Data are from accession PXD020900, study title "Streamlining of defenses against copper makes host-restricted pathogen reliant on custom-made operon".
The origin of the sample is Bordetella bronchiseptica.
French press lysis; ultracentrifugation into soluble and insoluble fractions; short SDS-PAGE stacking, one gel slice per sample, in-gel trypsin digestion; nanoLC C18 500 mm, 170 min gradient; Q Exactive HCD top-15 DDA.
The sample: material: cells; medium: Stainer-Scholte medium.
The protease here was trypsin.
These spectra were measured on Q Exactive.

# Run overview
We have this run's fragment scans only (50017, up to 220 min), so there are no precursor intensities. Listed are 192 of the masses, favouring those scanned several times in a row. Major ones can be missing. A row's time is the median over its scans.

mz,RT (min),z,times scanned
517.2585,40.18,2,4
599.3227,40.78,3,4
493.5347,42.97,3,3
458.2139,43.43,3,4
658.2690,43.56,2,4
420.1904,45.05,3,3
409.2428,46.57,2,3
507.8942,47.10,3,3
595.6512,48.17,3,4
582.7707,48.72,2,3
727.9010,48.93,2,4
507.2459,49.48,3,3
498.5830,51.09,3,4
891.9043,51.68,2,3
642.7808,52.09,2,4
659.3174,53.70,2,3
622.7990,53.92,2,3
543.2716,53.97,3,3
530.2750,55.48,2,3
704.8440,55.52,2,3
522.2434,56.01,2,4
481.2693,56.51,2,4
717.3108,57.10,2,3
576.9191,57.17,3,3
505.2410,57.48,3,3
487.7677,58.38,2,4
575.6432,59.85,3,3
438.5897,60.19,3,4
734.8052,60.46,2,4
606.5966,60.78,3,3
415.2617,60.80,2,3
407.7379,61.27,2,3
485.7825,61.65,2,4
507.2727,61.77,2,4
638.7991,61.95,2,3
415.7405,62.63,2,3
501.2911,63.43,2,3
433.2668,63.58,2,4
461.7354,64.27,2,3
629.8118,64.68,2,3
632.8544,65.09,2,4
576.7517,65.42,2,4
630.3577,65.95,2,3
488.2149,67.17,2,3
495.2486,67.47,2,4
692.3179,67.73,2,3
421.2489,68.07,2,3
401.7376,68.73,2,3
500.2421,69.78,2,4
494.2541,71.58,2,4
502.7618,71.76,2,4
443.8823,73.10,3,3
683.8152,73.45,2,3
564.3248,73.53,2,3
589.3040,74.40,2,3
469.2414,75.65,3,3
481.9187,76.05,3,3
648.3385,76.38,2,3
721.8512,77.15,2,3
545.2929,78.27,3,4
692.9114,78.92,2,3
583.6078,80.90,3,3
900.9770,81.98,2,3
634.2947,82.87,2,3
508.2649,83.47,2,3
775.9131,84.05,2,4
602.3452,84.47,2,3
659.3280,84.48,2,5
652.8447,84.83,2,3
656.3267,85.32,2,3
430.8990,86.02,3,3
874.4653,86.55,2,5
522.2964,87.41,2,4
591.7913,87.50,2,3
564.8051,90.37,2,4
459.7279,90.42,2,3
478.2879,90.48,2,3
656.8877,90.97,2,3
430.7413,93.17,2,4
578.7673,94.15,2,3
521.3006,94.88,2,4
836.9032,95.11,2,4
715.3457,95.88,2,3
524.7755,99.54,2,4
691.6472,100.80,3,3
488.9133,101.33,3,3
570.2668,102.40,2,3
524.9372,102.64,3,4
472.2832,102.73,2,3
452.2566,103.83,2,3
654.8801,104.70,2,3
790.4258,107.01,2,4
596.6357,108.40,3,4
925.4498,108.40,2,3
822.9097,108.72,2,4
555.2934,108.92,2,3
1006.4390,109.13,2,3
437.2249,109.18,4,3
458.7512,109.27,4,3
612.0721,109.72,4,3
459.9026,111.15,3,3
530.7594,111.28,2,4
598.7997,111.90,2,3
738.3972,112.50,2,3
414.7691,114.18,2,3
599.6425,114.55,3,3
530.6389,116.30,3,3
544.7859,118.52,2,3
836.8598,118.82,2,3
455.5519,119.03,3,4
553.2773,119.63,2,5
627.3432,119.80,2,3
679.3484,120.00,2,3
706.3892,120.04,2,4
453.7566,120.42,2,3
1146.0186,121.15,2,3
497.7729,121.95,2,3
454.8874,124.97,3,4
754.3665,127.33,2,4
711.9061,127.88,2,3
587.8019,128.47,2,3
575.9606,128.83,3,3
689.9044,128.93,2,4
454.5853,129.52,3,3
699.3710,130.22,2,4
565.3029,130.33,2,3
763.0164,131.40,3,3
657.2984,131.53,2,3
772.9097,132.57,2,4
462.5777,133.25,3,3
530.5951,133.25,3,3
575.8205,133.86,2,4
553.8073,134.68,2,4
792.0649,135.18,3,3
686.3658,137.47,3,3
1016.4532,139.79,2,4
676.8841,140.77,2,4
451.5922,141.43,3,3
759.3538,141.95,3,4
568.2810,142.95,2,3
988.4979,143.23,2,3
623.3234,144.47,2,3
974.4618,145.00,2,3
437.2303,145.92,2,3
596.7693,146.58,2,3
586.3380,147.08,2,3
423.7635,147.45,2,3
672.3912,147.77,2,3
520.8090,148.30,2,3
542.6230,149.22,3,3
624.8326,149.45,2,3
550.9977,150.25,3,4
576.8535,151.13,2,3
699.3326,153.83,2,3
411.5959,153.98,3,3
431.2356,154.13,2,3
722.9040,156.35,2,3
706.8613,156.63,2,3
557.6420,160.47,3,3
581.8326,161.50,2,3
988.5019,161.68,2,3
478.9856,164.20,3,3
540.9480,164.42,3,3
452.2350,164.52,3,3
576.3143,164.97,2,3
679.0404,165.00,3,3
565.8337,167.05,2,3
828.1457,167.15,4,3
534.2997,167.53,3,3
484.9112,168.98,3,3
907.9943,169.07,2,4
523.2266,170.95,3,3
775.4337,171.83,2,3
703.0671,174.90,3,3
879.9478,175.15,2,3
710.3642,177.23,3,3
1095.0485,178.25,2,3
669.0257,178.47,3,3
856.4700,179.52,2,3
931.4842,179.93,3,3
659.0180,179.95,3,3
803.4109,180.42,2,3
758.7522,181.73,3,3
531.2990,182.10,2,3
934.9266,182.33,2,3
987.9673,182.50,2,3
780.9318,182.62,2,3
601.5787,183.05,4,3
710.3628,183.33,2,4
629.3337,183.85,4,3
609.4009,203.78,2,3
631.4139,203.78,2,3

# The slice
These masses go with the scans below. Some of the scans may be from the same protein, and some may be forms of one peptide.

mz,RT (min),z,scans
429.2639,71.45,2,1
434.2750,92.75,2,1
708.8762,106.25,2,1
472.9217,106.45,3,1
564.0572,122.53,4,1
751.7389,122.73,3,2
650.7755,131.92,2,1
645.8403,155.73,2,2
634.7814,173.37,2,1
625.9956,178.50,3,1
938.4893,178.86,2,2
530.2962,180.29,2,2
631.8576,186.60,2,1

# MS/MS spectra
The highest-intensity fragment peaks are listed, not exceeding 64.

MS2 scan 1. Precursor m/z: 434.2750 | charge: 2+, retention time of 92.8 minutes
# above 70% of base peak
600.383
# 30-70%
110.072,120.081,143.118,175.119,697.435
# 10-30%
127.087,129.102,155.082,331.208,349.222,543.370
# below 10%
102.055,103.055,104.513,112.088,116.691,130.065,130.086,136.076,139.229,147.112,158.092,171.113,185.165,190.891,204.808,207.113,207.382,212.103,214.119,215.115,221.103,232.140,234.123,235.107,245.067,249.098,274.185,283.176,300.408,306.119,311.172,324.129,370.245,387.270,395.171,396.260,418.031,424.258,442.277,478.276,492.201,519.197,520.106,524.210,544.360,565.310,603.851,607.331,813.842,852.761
Top hit: AVPGGVLVR, 0.99
Source protein: 3,4-dihydroxy-2-butanone 4-phosphate synthase (ribB_1, A0ABR4RHN3)
Ion assignments: {"175.119": "y1+", "274.185": "y2+", "387.270": "y3+", "600.383": "y6+", "697.435": "y7+", "349.222": "y7++", "171.113": "b2+", "158.092": "y1-NH3+", "370.245": "y3-NH3+", "143.118": "a2+", "127.087": "internal-PG-CO", "155.082": "internal-PG", "212.103": "internal-PGG", "214.119": "internal-GGV", "311.172": "internal-VPGG", "424.258": "internal-PGGVL", "112.088": "R-NH3 immonium"}
Probably mixed in: GEHAEITSFVGR (3+, m/z 434.89): y2+ 232.140, b3+ 324.129, y3+ 331.208, y4+ 478.276, b5+ 524.210, y5+ 565.310

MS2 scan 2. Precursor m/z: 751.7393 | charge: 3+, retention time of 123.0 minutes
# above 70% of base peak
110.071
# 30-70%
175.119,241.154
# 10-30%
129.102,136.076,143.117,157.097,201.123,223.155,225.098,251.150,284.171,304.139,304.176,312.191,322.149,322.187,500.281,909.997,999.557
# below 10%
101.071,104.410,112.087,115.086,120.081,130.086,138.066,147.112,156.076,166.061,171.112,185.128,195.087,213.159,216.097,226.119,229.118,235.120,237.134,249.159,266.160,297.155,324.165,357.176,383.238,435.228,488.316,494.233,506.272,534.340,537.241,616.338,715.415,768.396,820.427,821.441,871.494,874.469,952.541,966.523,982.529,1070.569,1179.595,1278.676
Top hit: SPHLALVHGNIDPERETLVR, 0.90
Source protein: 3,4-dihydroxy-2-butanone 4-phosphate synthase (ribB_1, A0ABR4RHN3)
Ion assignments: {"175.119": "y1+", "488.316": "y4+", "999.557": "y8+", "500.281": "y8++", "768.396": "y13++", "874.469": "y15++", "909.997": "y16++", "966.523": "y17++", "322.149": "b3+", "435.228": "b4+", "506.272": "b5+", "982.529": "y8-NH3+", "304.139": "b3-H2O+", "157.097": "a2+", "322.187": "internal-HLA", "110.071": "H immonium", "112.087": "R-NH3 immonium"}

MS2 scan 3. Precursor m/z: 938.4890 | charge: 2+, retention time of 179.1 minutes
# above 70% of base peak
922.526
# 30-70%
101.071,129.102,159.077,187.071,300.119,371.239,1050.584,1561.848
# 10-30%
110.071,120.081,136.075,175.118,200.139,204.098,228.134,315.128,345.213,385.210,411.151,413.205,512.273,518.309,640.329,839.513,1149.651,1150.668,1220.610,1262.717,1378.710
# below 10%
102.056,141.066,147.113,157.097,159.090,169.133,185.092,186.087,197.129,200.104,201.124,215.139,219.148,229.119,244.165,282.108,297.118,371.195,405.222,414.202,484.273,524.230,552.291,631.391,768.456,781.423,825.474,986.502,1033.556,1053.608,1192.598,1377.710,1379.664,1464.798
Top hit: DAQPSDLVQPGHIFPVR, 0.99
Source protein: 3,4-dihydroxy-2-butanone 4-phosphate synthase (ribB_1, A0ABR4RHN3)
Ion assignments: {"175.118": "y1+", "371.239": "y3+", "518.309": "y4+", "631.391": "y5+", "768.456": "y6+", "825.474": "y7+", "922.526": "y8+", "1050.584": "y9+", "1149.651": "y10+", "1464.798": "y13+", "1561.848": "y14+", "781.423": "y14++", "187.071": "b2+", "315.128": "b3+", "1033.556": "y9-NH3+", "297.118": "b3-H2O+", "159.077": "a2+", "157.097": "internal-PS-CO", "169.133": "internal-PV-CO", "185.092": "internal-PS", "197.129": "internal-PV", "200.104": "internal-AQ", "200.139": "internal-VQ-CO", "201.124": "internal-DL-CO", "228.134": "internal-VQ", "229.119": "internal-DL", "282.108": "internal-PSD-H2O", "300.119": "internal-PSD", "405.222": "internal-PGHI", "413.205": "internal-PSDL", "512.273": "internal-PSDLV", "552.291": "internal-PGHIF", "640.329": "internal-PSDLVQ", "101.071": "Q immonium", "110.071": "H immonium", "120.081": "F immonium"}

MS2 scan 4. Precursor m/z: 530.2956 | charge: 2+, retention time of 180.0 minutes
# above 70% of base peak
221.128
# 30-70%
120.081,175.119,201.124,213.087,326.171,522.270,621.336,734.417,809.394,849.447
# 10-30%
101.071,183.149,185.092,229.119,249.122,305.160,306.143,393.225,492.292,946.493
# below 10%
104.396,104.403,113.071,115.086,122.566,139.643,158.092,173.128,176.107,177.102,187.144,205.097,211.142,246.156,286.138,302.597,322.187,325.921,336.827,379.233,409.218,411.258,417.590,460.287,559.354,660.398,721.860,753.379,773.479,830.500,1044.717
Top hit: LPDLVEFAR, 0.99
Source protein: 3,4-dihydroxy-2-butanone 4-phosphate synthase (ribB_1, A0ABR4RHN3)
Ion assignments: {"175.119": "y1+", "246.156": "y2+", "393.225": "y3+", "522.270": "y4+", "621.336": "y5+", "734.417": "y6+", "849.447": "y7+", "946.493": "y8+", "211.142": "b2+", "326.171": "b3+", "158.092": "y1-NH3+", "183.149": "a2+", "185.092": "internal-PD-CO", "201.124": "internal-DL-CO", "213.087": "internal-PD", "229.119": "internal-DL", "120.081": "F immonium"}

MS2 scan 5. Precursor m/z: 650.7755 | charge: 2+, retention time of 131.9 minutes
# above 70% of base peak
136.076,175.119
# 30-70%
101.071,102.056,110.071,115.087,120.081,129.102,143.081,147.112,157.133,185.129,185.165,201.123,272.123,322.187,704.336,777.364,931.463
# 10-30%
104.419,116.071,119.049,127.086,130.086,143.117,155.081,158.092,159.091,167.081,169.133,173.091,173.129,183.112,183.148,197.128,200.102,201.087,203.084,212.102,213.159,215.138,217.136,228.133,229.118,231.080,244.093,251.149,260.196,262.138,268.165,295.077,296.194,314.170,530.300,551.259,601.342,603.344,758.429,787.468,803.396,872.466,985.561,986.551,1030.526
Top hit: M[Oxidation]M[Oxidation]QTPWGDFR, 0.90
Source protein: 3,4-dihydroxy-2-butanone 4-phosphate synthase (ribB_1, A0ABR4RHN3)
Ion assignments: {"175.119": "y1+", "322.187": "y2+", "777.364": "y6+", "295.077": "b2+", "158.092": "y1-NH3+", "231.080": "b2-CH4SO+", "101.071": "Q immonium", "120.081": "F immonium", "159.091": "W immonium"}

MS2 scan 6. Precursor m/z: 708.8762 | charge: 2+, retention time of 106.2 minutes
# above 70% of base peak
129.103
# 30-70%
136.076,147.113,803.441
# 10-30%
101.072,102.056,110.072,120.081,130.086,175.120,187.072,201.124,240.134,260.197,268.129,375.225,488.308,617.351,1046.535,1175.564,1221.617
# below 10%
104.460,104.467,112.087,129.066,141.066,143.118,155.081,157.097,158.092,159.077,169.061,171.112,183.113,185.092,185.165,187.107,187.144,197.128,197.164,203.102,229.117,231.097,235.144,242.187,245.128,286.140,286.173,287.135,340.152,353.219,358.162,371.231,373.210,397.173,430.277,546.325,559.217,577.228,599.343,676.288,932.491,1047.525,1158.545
Top hit: LKENEPFEAALR, 0.99
Source protein: Small ribosomal subunit protein bS21 (rpsU, Q7WHP3)
Ion assignments: {"175.120": "y1+", "430.277": "y4+", "803.441": "y7+", "932.491": "y8+", "1046.535": "y9+", "1175.564": "y10+", "242.187": "b2+", "371.231": "b3+", "158.092": "y1-NH3+", "1158.545": "y10-NH3+", "353.219": "b3-H2O+", "102.056": "E immonium", "112.087": "R-NH3 immonium", "120.081": "F immonium"}

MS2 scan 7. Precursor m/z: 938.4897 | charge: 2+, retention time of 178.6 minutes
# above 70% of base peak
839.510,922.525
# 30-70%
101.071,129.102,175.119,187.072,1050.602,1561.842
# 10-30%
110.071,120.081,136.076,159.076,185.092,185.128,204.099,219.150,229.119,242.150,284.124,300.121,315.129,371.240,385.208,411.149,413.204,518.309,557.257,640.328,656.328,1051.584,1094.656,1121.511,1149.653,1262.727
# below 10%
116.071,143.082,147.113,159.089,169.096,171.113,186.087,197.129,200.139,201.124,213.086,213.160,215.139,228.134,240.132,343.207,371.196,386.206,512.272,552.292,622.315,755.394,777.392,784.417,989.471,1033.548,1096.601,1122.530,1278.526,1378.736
The same precursor as scan 3. Shared peaks include that scan's b2+, b3+, y1+, y3+, y4+, y8+, y10+ and y14+.
Top hit: DAQPSDLVQPGHIFPVR, 0.99
Source protein: 3,4-dihydroxy-2-butanone 4-phosphate synthase (ribB_1, A0ABR4RHN3)
Ion assignments: {"175.119": "y1+", "371.240": "y3+", "518.309": "y4+", "922.525": "y8+", "1149.653": "y10+", "1262.727": "y11+", "1561.842": "y14+", "187.072": "b2+", "315.129": "b3+", "1033.548": "y9-NH3+", "159.076": "a2+", "300.121": "internal-PSD", "413.204": "internal-PSDL", "512.272": "internal-PSDLV", "552.292": "internal-PGHIF", "640.328": "internal-PSDLVQ", "101.071": "Q immonium", "110.071": "H immonium", "120.081": "F immonium"}

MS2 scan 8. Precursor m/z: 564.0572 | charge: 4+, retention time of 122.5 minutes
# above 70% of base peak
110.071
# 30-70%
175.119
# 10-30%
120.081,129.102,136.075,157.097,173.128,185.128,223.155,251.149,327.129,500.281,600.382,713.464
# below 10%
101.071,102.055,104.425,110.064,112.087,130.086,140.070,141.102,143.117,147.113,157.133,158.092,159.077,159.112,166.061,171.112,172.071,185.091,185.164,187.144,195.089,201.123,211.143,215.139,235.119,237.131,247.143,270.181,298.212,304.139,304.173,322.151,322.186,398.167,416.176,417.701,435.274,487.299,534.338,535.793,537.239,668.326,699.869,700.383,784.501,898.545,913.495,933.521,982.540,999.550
The same neutral mass as scan 2, at another charge and at about the same time. Recurring here: scan 2's b3+, y1+, y8+ and y8++.
Top hit: SPHLALVHGNIDPERETLVR, 0.90
Source protein: 3,4-dihydroxy-2-butanone 4-phosphate synthase (ribB_1, A0ABR4RHN3)
Ion assignments: {"175.119": "y1+", "999.550": "y8+", "500.281": "y8++", "699.869": "y12++", "185.091": "b2+", "322.151": "b3+", "158.092": "y1-NH3+", "982.540": "y8-NH3+", "304.139": "b3-H2O+", "157.097": "a2+", "298.212": "internal-LAL", "322.186": "internal-HLA", "102.055": "E immonium", "110.071": "H immonium", "112.087": "R-NH3 immonium"}
Probably mixed in: ETNAIINVVR (2+, m/z 564.82): b4+ 416.176, y4+ 487.299, y5+ 600.382, y6+ 713.464, y7+ 784.501, y8+ 898.545

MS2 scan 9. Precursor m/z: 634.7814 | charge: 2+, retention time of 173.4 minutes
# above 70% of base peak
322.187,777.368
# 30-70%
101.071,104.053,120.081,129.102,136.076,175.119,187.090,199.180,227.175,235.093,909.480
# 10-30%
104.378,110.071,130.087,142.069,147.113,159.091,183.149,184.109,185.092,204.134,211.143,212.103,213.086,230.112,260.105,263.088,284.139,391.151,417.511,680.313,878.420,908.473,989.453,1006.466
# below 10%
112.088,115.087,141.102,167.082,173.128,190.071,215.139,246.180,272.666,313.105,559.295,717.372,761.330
Compared with scan 5, this peptide measures about 31.99 Da lighter. Recurring here: that scan's y1+, y2+ and y6+. Shifted by that mass: scan 5's b2+ to 263.088.
Top hit: MMQTPWGDFR, 0.99
Source protein: 3,4-dihydroxy-2-butanone 4-phosphate synthase (ribB_1, A0ABR4RHN3)
Ion assignments: {"175.119": "y1+", "322.187": "y2+", "680.313": "y5+", "777.368": "y6+", "878.420": "y7+", "1006.466": "y8+", "263.088": "b2+", "391.151": "b3+", "989.453": "y8-NH3+", "235.093": "a2+", "101.071": "Q immonium", "104.053": "M immonium", "112.088": "R-NH3 immonium", "120.081": "F immonium", "159.091": "W immonium"}

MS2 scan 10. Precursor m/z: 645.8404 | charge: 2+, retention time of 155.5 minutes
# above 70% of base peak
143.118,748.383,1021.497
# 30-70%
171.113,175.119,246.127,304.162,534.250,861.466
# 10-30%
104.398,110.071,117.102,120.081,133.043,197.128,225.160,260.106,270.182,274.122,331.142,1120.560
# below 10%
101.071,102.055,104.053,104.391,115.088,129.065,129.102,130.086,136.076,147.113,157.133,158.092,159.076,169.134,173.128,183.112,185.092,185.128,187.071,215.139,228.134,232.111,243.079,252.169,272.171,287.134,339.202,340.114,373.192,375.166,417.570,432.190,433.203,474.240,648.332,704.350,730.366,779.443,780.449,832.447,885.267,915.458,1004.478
Top hit: GLVC[Carbamidomethyl]LTLTEER, 0.99
Source protein: 3,4-dihydroxy-2-butanone 4-phosphate synthase (ribB_1, A0ABR4RHN3)
Ion assignments: {"175.119": "y1+", "304.162": "y2+", "433.203": "y3+", "534.250": "y4+", "748.383": "y6+", "861.466": "y7+", "1021.497": "y8+", "1120.560": "y9+", "171.113": "b2+", "270.182": "b3+", "158.092": "y1-NH3+", "287.134": "y2-NH3+", "730.366": "y6-H2O+", "1004.478": "y8-NH3+", "252.169": "b3-H2O+", "143.118": "a2+", "197.128": "internal-LT-H2O", "215.139": "internal-LT", "232.111": "internal-VC[Carbamidomethyl]-CO", "246.127": "internal-C[Carbamidomethyl]L-CO", "260.106": "internal-VC[Carbamidomethyl]", "274.122": "internal-C[Carbamidomethyl]L", "373.192": "internal-LVC[Carbamidomethyl]", "375.166": "internal-C[Carbamidomethyl]LT", "474.240": "internal-VC[Carbamidomethyl]LT", "102.055": "E immonium", "133.043": "C(cam) immonium"}

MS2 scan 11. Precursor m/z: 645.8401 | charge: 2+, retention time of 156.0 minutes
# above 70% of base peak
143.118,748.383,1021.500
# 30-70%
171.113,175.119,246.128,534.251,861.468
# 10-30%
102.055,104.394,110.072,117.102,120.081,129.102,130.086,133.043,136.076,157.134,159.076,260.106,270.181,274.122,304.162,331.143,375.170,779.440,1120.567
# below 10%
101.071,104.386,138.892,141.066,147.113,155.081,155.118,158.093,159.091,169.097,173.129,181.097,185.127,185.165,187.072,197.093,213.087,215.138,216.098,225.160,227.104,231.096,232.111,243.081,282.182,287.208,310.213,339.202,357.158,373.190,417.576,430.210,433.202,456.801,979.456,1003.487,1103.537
Same precursor as scan 10. Shared peaks include scan 10's y1+, y2+, y3+, y4+, y6+, y7+, y8+ and y9+.
Top hit: GLVC[Carbamidomethyl]LTLTEER, 0.99
Source protein: 3,4-dihydroxy-2-butanone 4-phosphate synthase (ribB_1, A0ABR4RHN3)
Ion assignments: {"175.119": "y1+", "304.162": "y2+", "433.202": "y3+", "534.251": "y4+", "748.383": "y6+", "861.468": "y7+", "1021.500": "y8+", "1120.567": "y9+", "171.113": "b2+", "270.181": "b3+", "430.210": "b4+", "158.093": "y1-NH3+", "1003.487": "y8-H2O+", "1103.537": "y9-NH3+", "143.118": "a2+", "213.087": "internal-TE-H2O", "215.138": "internal-LT", "231.096": "internal-TE", "232.111": "internal-VC[Carbamidomethyl]-CO", "246.128": "internal-C[Carbamidomethyl]L-CO", "260.106": "internal-VC[Carbamidomethyl]", "274.122": "internal-C[Carbamidomethyl]L", "357.158": "internal-C[Carbamidomethyl]LT-H2O", "373.190": "internal-LVC[Carbamidomethyl]", "375.170": "internal-C[Carbamidomethyl]LT", "102.055": "E immonium", "133.043": "C(cam) immonium"}

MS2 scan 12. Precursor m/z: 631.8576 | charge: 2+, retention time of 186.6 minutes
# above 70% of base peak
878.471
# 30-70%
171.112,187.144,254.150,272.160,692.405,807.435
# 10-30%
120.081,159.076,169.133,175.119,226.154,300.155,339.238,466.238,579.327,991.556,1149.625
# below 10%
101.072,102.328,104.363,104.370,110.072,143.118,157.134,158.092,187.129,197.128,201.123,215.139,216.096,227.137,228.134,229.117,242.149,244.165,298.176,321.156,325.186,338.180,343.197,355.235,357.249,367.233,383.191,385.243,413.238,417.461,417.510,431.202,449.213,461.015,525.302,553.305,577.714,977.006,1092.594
Top hit: IGTIADLIQYR, 0.99
Source protein: 3,4-dihydroxy-2-butanone 4-phosphate synthase (ribB_1, A0ABR4RHN3)
Ion assignments: {"175.119": "y1+", "338.180": "y2+", "466.238": "y3+", "579.327": "y4+", "692.405": "y5+", "807.435": "y6+", "878.471": "y7+", "991.556": "y8+", "1092.594": "y9+", "1149.625": "y10+", "171.112": "b2+", "272.160": "b3+", "385.243": "b4+", "158.092": "y1-NH3+", "321.156": "y2-NH3+", "449.213": "y3-NH3+", "254.150": "b3-H2O+", "367.233": "b4-H2O+", "143.118": "a2+", "244.165": "a3+", "357.249": "a4+", "159.076": "internal-GT", "187.144": "internal-TI-CO", "197.128": "internal-TI-H2O", "201.123": "internal-DL-CO", "215.139": "internal-TI", "229.117": "internal-DL", "242.149": "internal-IQ", "300.155": "internal-IAD", "343.197": "internal-GTIA", "355.235": "internal-LIQ", "413.238": "internal-IADL", "101.072": "Q immonium"}

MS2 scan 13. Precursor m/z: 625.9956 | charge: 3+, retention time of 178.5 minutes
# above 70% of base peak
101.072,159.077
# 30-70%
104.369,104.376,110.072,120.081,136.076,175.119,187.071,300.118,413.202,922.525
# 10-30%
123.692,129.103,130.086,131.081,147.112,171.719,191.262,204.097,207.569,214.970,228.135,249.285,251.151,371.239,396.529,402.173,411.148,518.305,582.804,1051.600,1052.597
The same neutral mass as scan 7, at another charge and at about the same time. The peaks in common include that scan's b2+, y1+, y3+, y4+ and y8+.
Top hit: DAQPSDLVQPGHIFPVR, 0.90
Source protein: 3,4-dihydroxy-2-butanone 4-phosphate synthase (ribB_1, A0ABR4RHN3)
Ion assignments: {"175.119": "y1+", "371.239": "y3+", "518.305": "y4+", "922.525": "y8+", "187.071": "b2+", "159.077": "a2+", "300.118": "internal-PSD", "413.202": "internal-PSDL", "101.072": "Q immonium", "110.072": "H immonium", "120.081": "F immonium"}

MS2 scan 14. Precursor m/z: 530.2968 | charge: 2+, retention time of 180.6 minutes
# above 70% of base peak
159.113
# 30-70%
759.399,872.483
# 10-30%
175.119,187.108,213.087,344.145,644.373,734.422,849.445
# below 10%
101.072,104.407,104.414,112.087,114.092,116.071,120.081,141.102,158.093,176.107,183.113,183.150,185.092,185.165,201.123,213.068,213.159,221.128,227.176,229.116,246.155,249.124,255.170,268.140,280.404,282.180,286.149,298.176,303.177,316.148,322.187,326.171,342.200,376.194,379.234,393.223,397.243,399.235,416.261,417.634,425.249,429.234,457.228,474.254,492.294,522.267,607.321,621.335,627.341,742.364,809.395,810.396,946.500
The same precursor as scan 4. Shared peaks include that scan's y1+, y2+, y3+, y4+, y5+, y6+, y7+ and y8+.
Top hit: LPDLVEFAR, 0.99
Source protein: 3,4-dihydroxy-2-butanone 4-phosphate synthase (ribB_1, A0ABR4RHN3)
Ion assignments: {"175.119": "y1+", "246.155": "y2+", "393.223": "y3+", "522.267": "y4+", "621.335": "y5+", "734.422": "y6+", "849.445": "y7+", "946.500": "y8+", "326.171": "b3+", "158.093": "y1-NH3+", "376.194": "y3-NH3+", "183.150": "a2+", "298.176": "a3+", "342.200": "internal-LVE", "457.228": "internal-DLVE", "112.087": "R-NH3 immonium", "120.081": "F immonium"}
Probably mixed in: SVIDDLLQR (2+, m/z 529.80): b2+ 187.108, y2+ 303.177, y3+ 416.261, y5+ 644.373, y6+ 759.399, y7+ 872.483

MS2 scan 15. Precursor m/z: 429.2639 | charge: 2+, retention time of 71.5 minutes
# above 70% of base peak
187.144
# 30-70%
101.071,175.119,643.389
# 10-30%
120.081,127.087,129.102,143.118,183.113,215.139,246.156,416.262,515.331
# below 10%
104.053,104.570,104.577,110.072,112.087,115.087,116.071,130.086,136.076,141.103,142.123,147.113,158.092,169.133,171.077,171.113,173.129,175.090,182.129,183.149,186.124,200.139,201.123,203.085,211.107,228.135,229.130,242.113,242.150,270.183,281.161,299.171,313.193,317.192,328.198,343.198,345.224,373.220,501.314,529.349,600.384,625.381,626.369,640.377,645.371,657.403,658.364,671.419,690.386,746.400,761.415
Top hit: TIQVAVAR, 0.99
Source protein: 3,4-dihydroxy-2-butanone 4-phosphate synthase (ribB_1, A0ABR4RHN3)
Ion assignments: {"175.119": "y1+", "246.156": "y2+", "345.224": "y3+", "416.262": "y4+", "515.331": "y5+", "643.389": "y6+", "215.139": "b2+", "343.198": "b3+", "158.092": "y1-NH3+", "229.130": "y2-NH3+", "328.198": "y3-NH3+", "626.369": "y6-NH3+", "187.144": "a2+", "143.118": "internal-VA-CO", "171.113": "internal-VA", "200.139": "internal-QV-CO", "228.135": "internal-QV", "242.150": "internal-IQ", "270.183": "internal-VAV", "299.171": "internal-QVA", "101.071": "Q immonium", "112.087": "R-NH3 immonium"}

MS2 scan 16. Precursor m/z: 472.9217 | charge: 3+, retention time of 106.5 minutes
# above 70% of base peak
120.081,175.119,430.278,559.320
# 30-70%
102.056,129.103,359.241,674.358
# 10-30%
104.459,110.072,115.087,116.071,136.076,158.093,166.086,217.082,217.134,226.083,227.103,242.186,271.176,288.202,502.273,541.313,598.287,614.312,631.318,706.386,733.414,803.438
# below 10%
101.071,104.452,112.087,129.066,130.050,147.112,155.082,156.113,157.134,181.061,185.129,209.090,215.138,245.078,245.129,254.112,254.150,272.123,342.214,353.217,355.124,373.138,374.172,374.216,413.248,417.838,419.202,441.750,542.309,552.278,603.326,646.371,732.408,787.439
The same neutral mass as scan 6, in a different charge state and at about the same time. Shared peaks include scan 6's b2+, y1+, y4+ and y7+.
Top hit: LKENEPFEAALR, 0.98
Source protein: Small ribosomal subunit protein bS21 (rpsU, Q7WHP3)
Ion assignments: {"175.119": "y1+", "288.202": "y2+", "359.241": "y3+", "430.278": "y4+", "559.320": "y5+", "706.386": "y6+", "803.438": "y7+", "242.186": "b2+", "614.312": "b5+", "158.093": "y1-NH3+", "271.176": "y2-NH3+", "342.214": "y3-NH3+", "413.248": "y4-NH3+", "541.313": "y5-H2O+", "353.217": "b3-H2O+", "157.134": "internal-AL-CO", "185.129": "internal-AL", "209.090": "internal-EP-H2O", "217.134": "internal-PF-CO", "227.103": "internal-EP", "245.129": "internal-PF", "254.112": "internal-EAA-H2O", "272.123": "internal-EAA", "355.124": "internal-ENE-H2O", "373.138": "internal-ENE", "374.172": "internal-EPF", "102.056": "E immonium", "112.087": "R-NH3 immonium", "120.081": "F immonium"}

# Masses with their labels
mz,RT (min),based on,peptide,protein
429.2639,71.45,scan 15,TIQVAVAR,"3,4-dihydroxy-2-butanone 4-phosphate synthase (A0ABR4RHN3)"
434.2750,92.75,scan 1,AVPGGVLVR,"3,4-dihydroxy-2-butanone 4-phosphate synthase (A0ABR4RHN3)"
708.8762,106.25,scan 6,LKENEPFEAALR,rpsU
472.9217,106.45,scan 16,LKENEPFEAALR,rpsU
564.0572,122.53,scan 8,SPHLALVHGNIDPERETLVR,"3,4-dihydroxy-2-butanone 4-phosphate synthase (A0ABR4RHN3)"
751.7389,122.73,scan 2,SPHLALVHGNIDPERETLVR,"3,4-dihydroxy-2-butanone 4-phosphate synthase (A0ABR4RHN3)"
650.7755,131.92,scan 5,M[Oxidation]M[Oxidation]QTPWGDFR,"3,4-dihydroxy-2-butanone 4-phosphate synthase (A0ABR4RHN3)"
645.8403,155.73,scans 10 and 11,GLVC[Carbamidomethyl]LTLTEER,"3,4-dihydroxy-2-butanone 4-phosphate synthase (A0ABR4RHN3)"
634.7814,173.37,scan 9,MMQTPWGDFR,"3,4-dihydroxy-2-butanone 4-phosphate synthase (A0ABR4RHN3)"
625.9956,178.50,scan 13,DAQPSDLVQPGHIFPVR,"3,4-dihydroxy-2-butanone 4-phosphate synthase (A0ABR4RHN3)"
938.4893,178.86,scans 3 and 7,DAQPSDLVQPGHIFPVR,"3,4-dihydroxy-2-butanone 4-phosphate synthase (A0ABR4RHN3)"
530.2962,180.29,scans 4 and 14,LPDLVEFAR,"3,4-dihydroxy-2-butanone 4-phosphate synthase (A0ABR4RHN3)"
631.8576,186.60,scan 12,IGTIADLIQYR,"3,4-dihydroxy-2-butanone 4-phosphate synthase (A0ABR4RHN3)"

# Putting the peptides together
- Scans 1, 2, 3, 4, 5, 7, 8, 9, 10, 11, 12, 13, 14 and 15: 8 peptides of 3,4-dihydroxy-2-butanone 4-phosphate synthase (ribB_1, A0ABR4RHN3). These scans cover residues 70-80, 123-156, 191-199, 205-215, 229-238 and 249-268 of its 391 residues.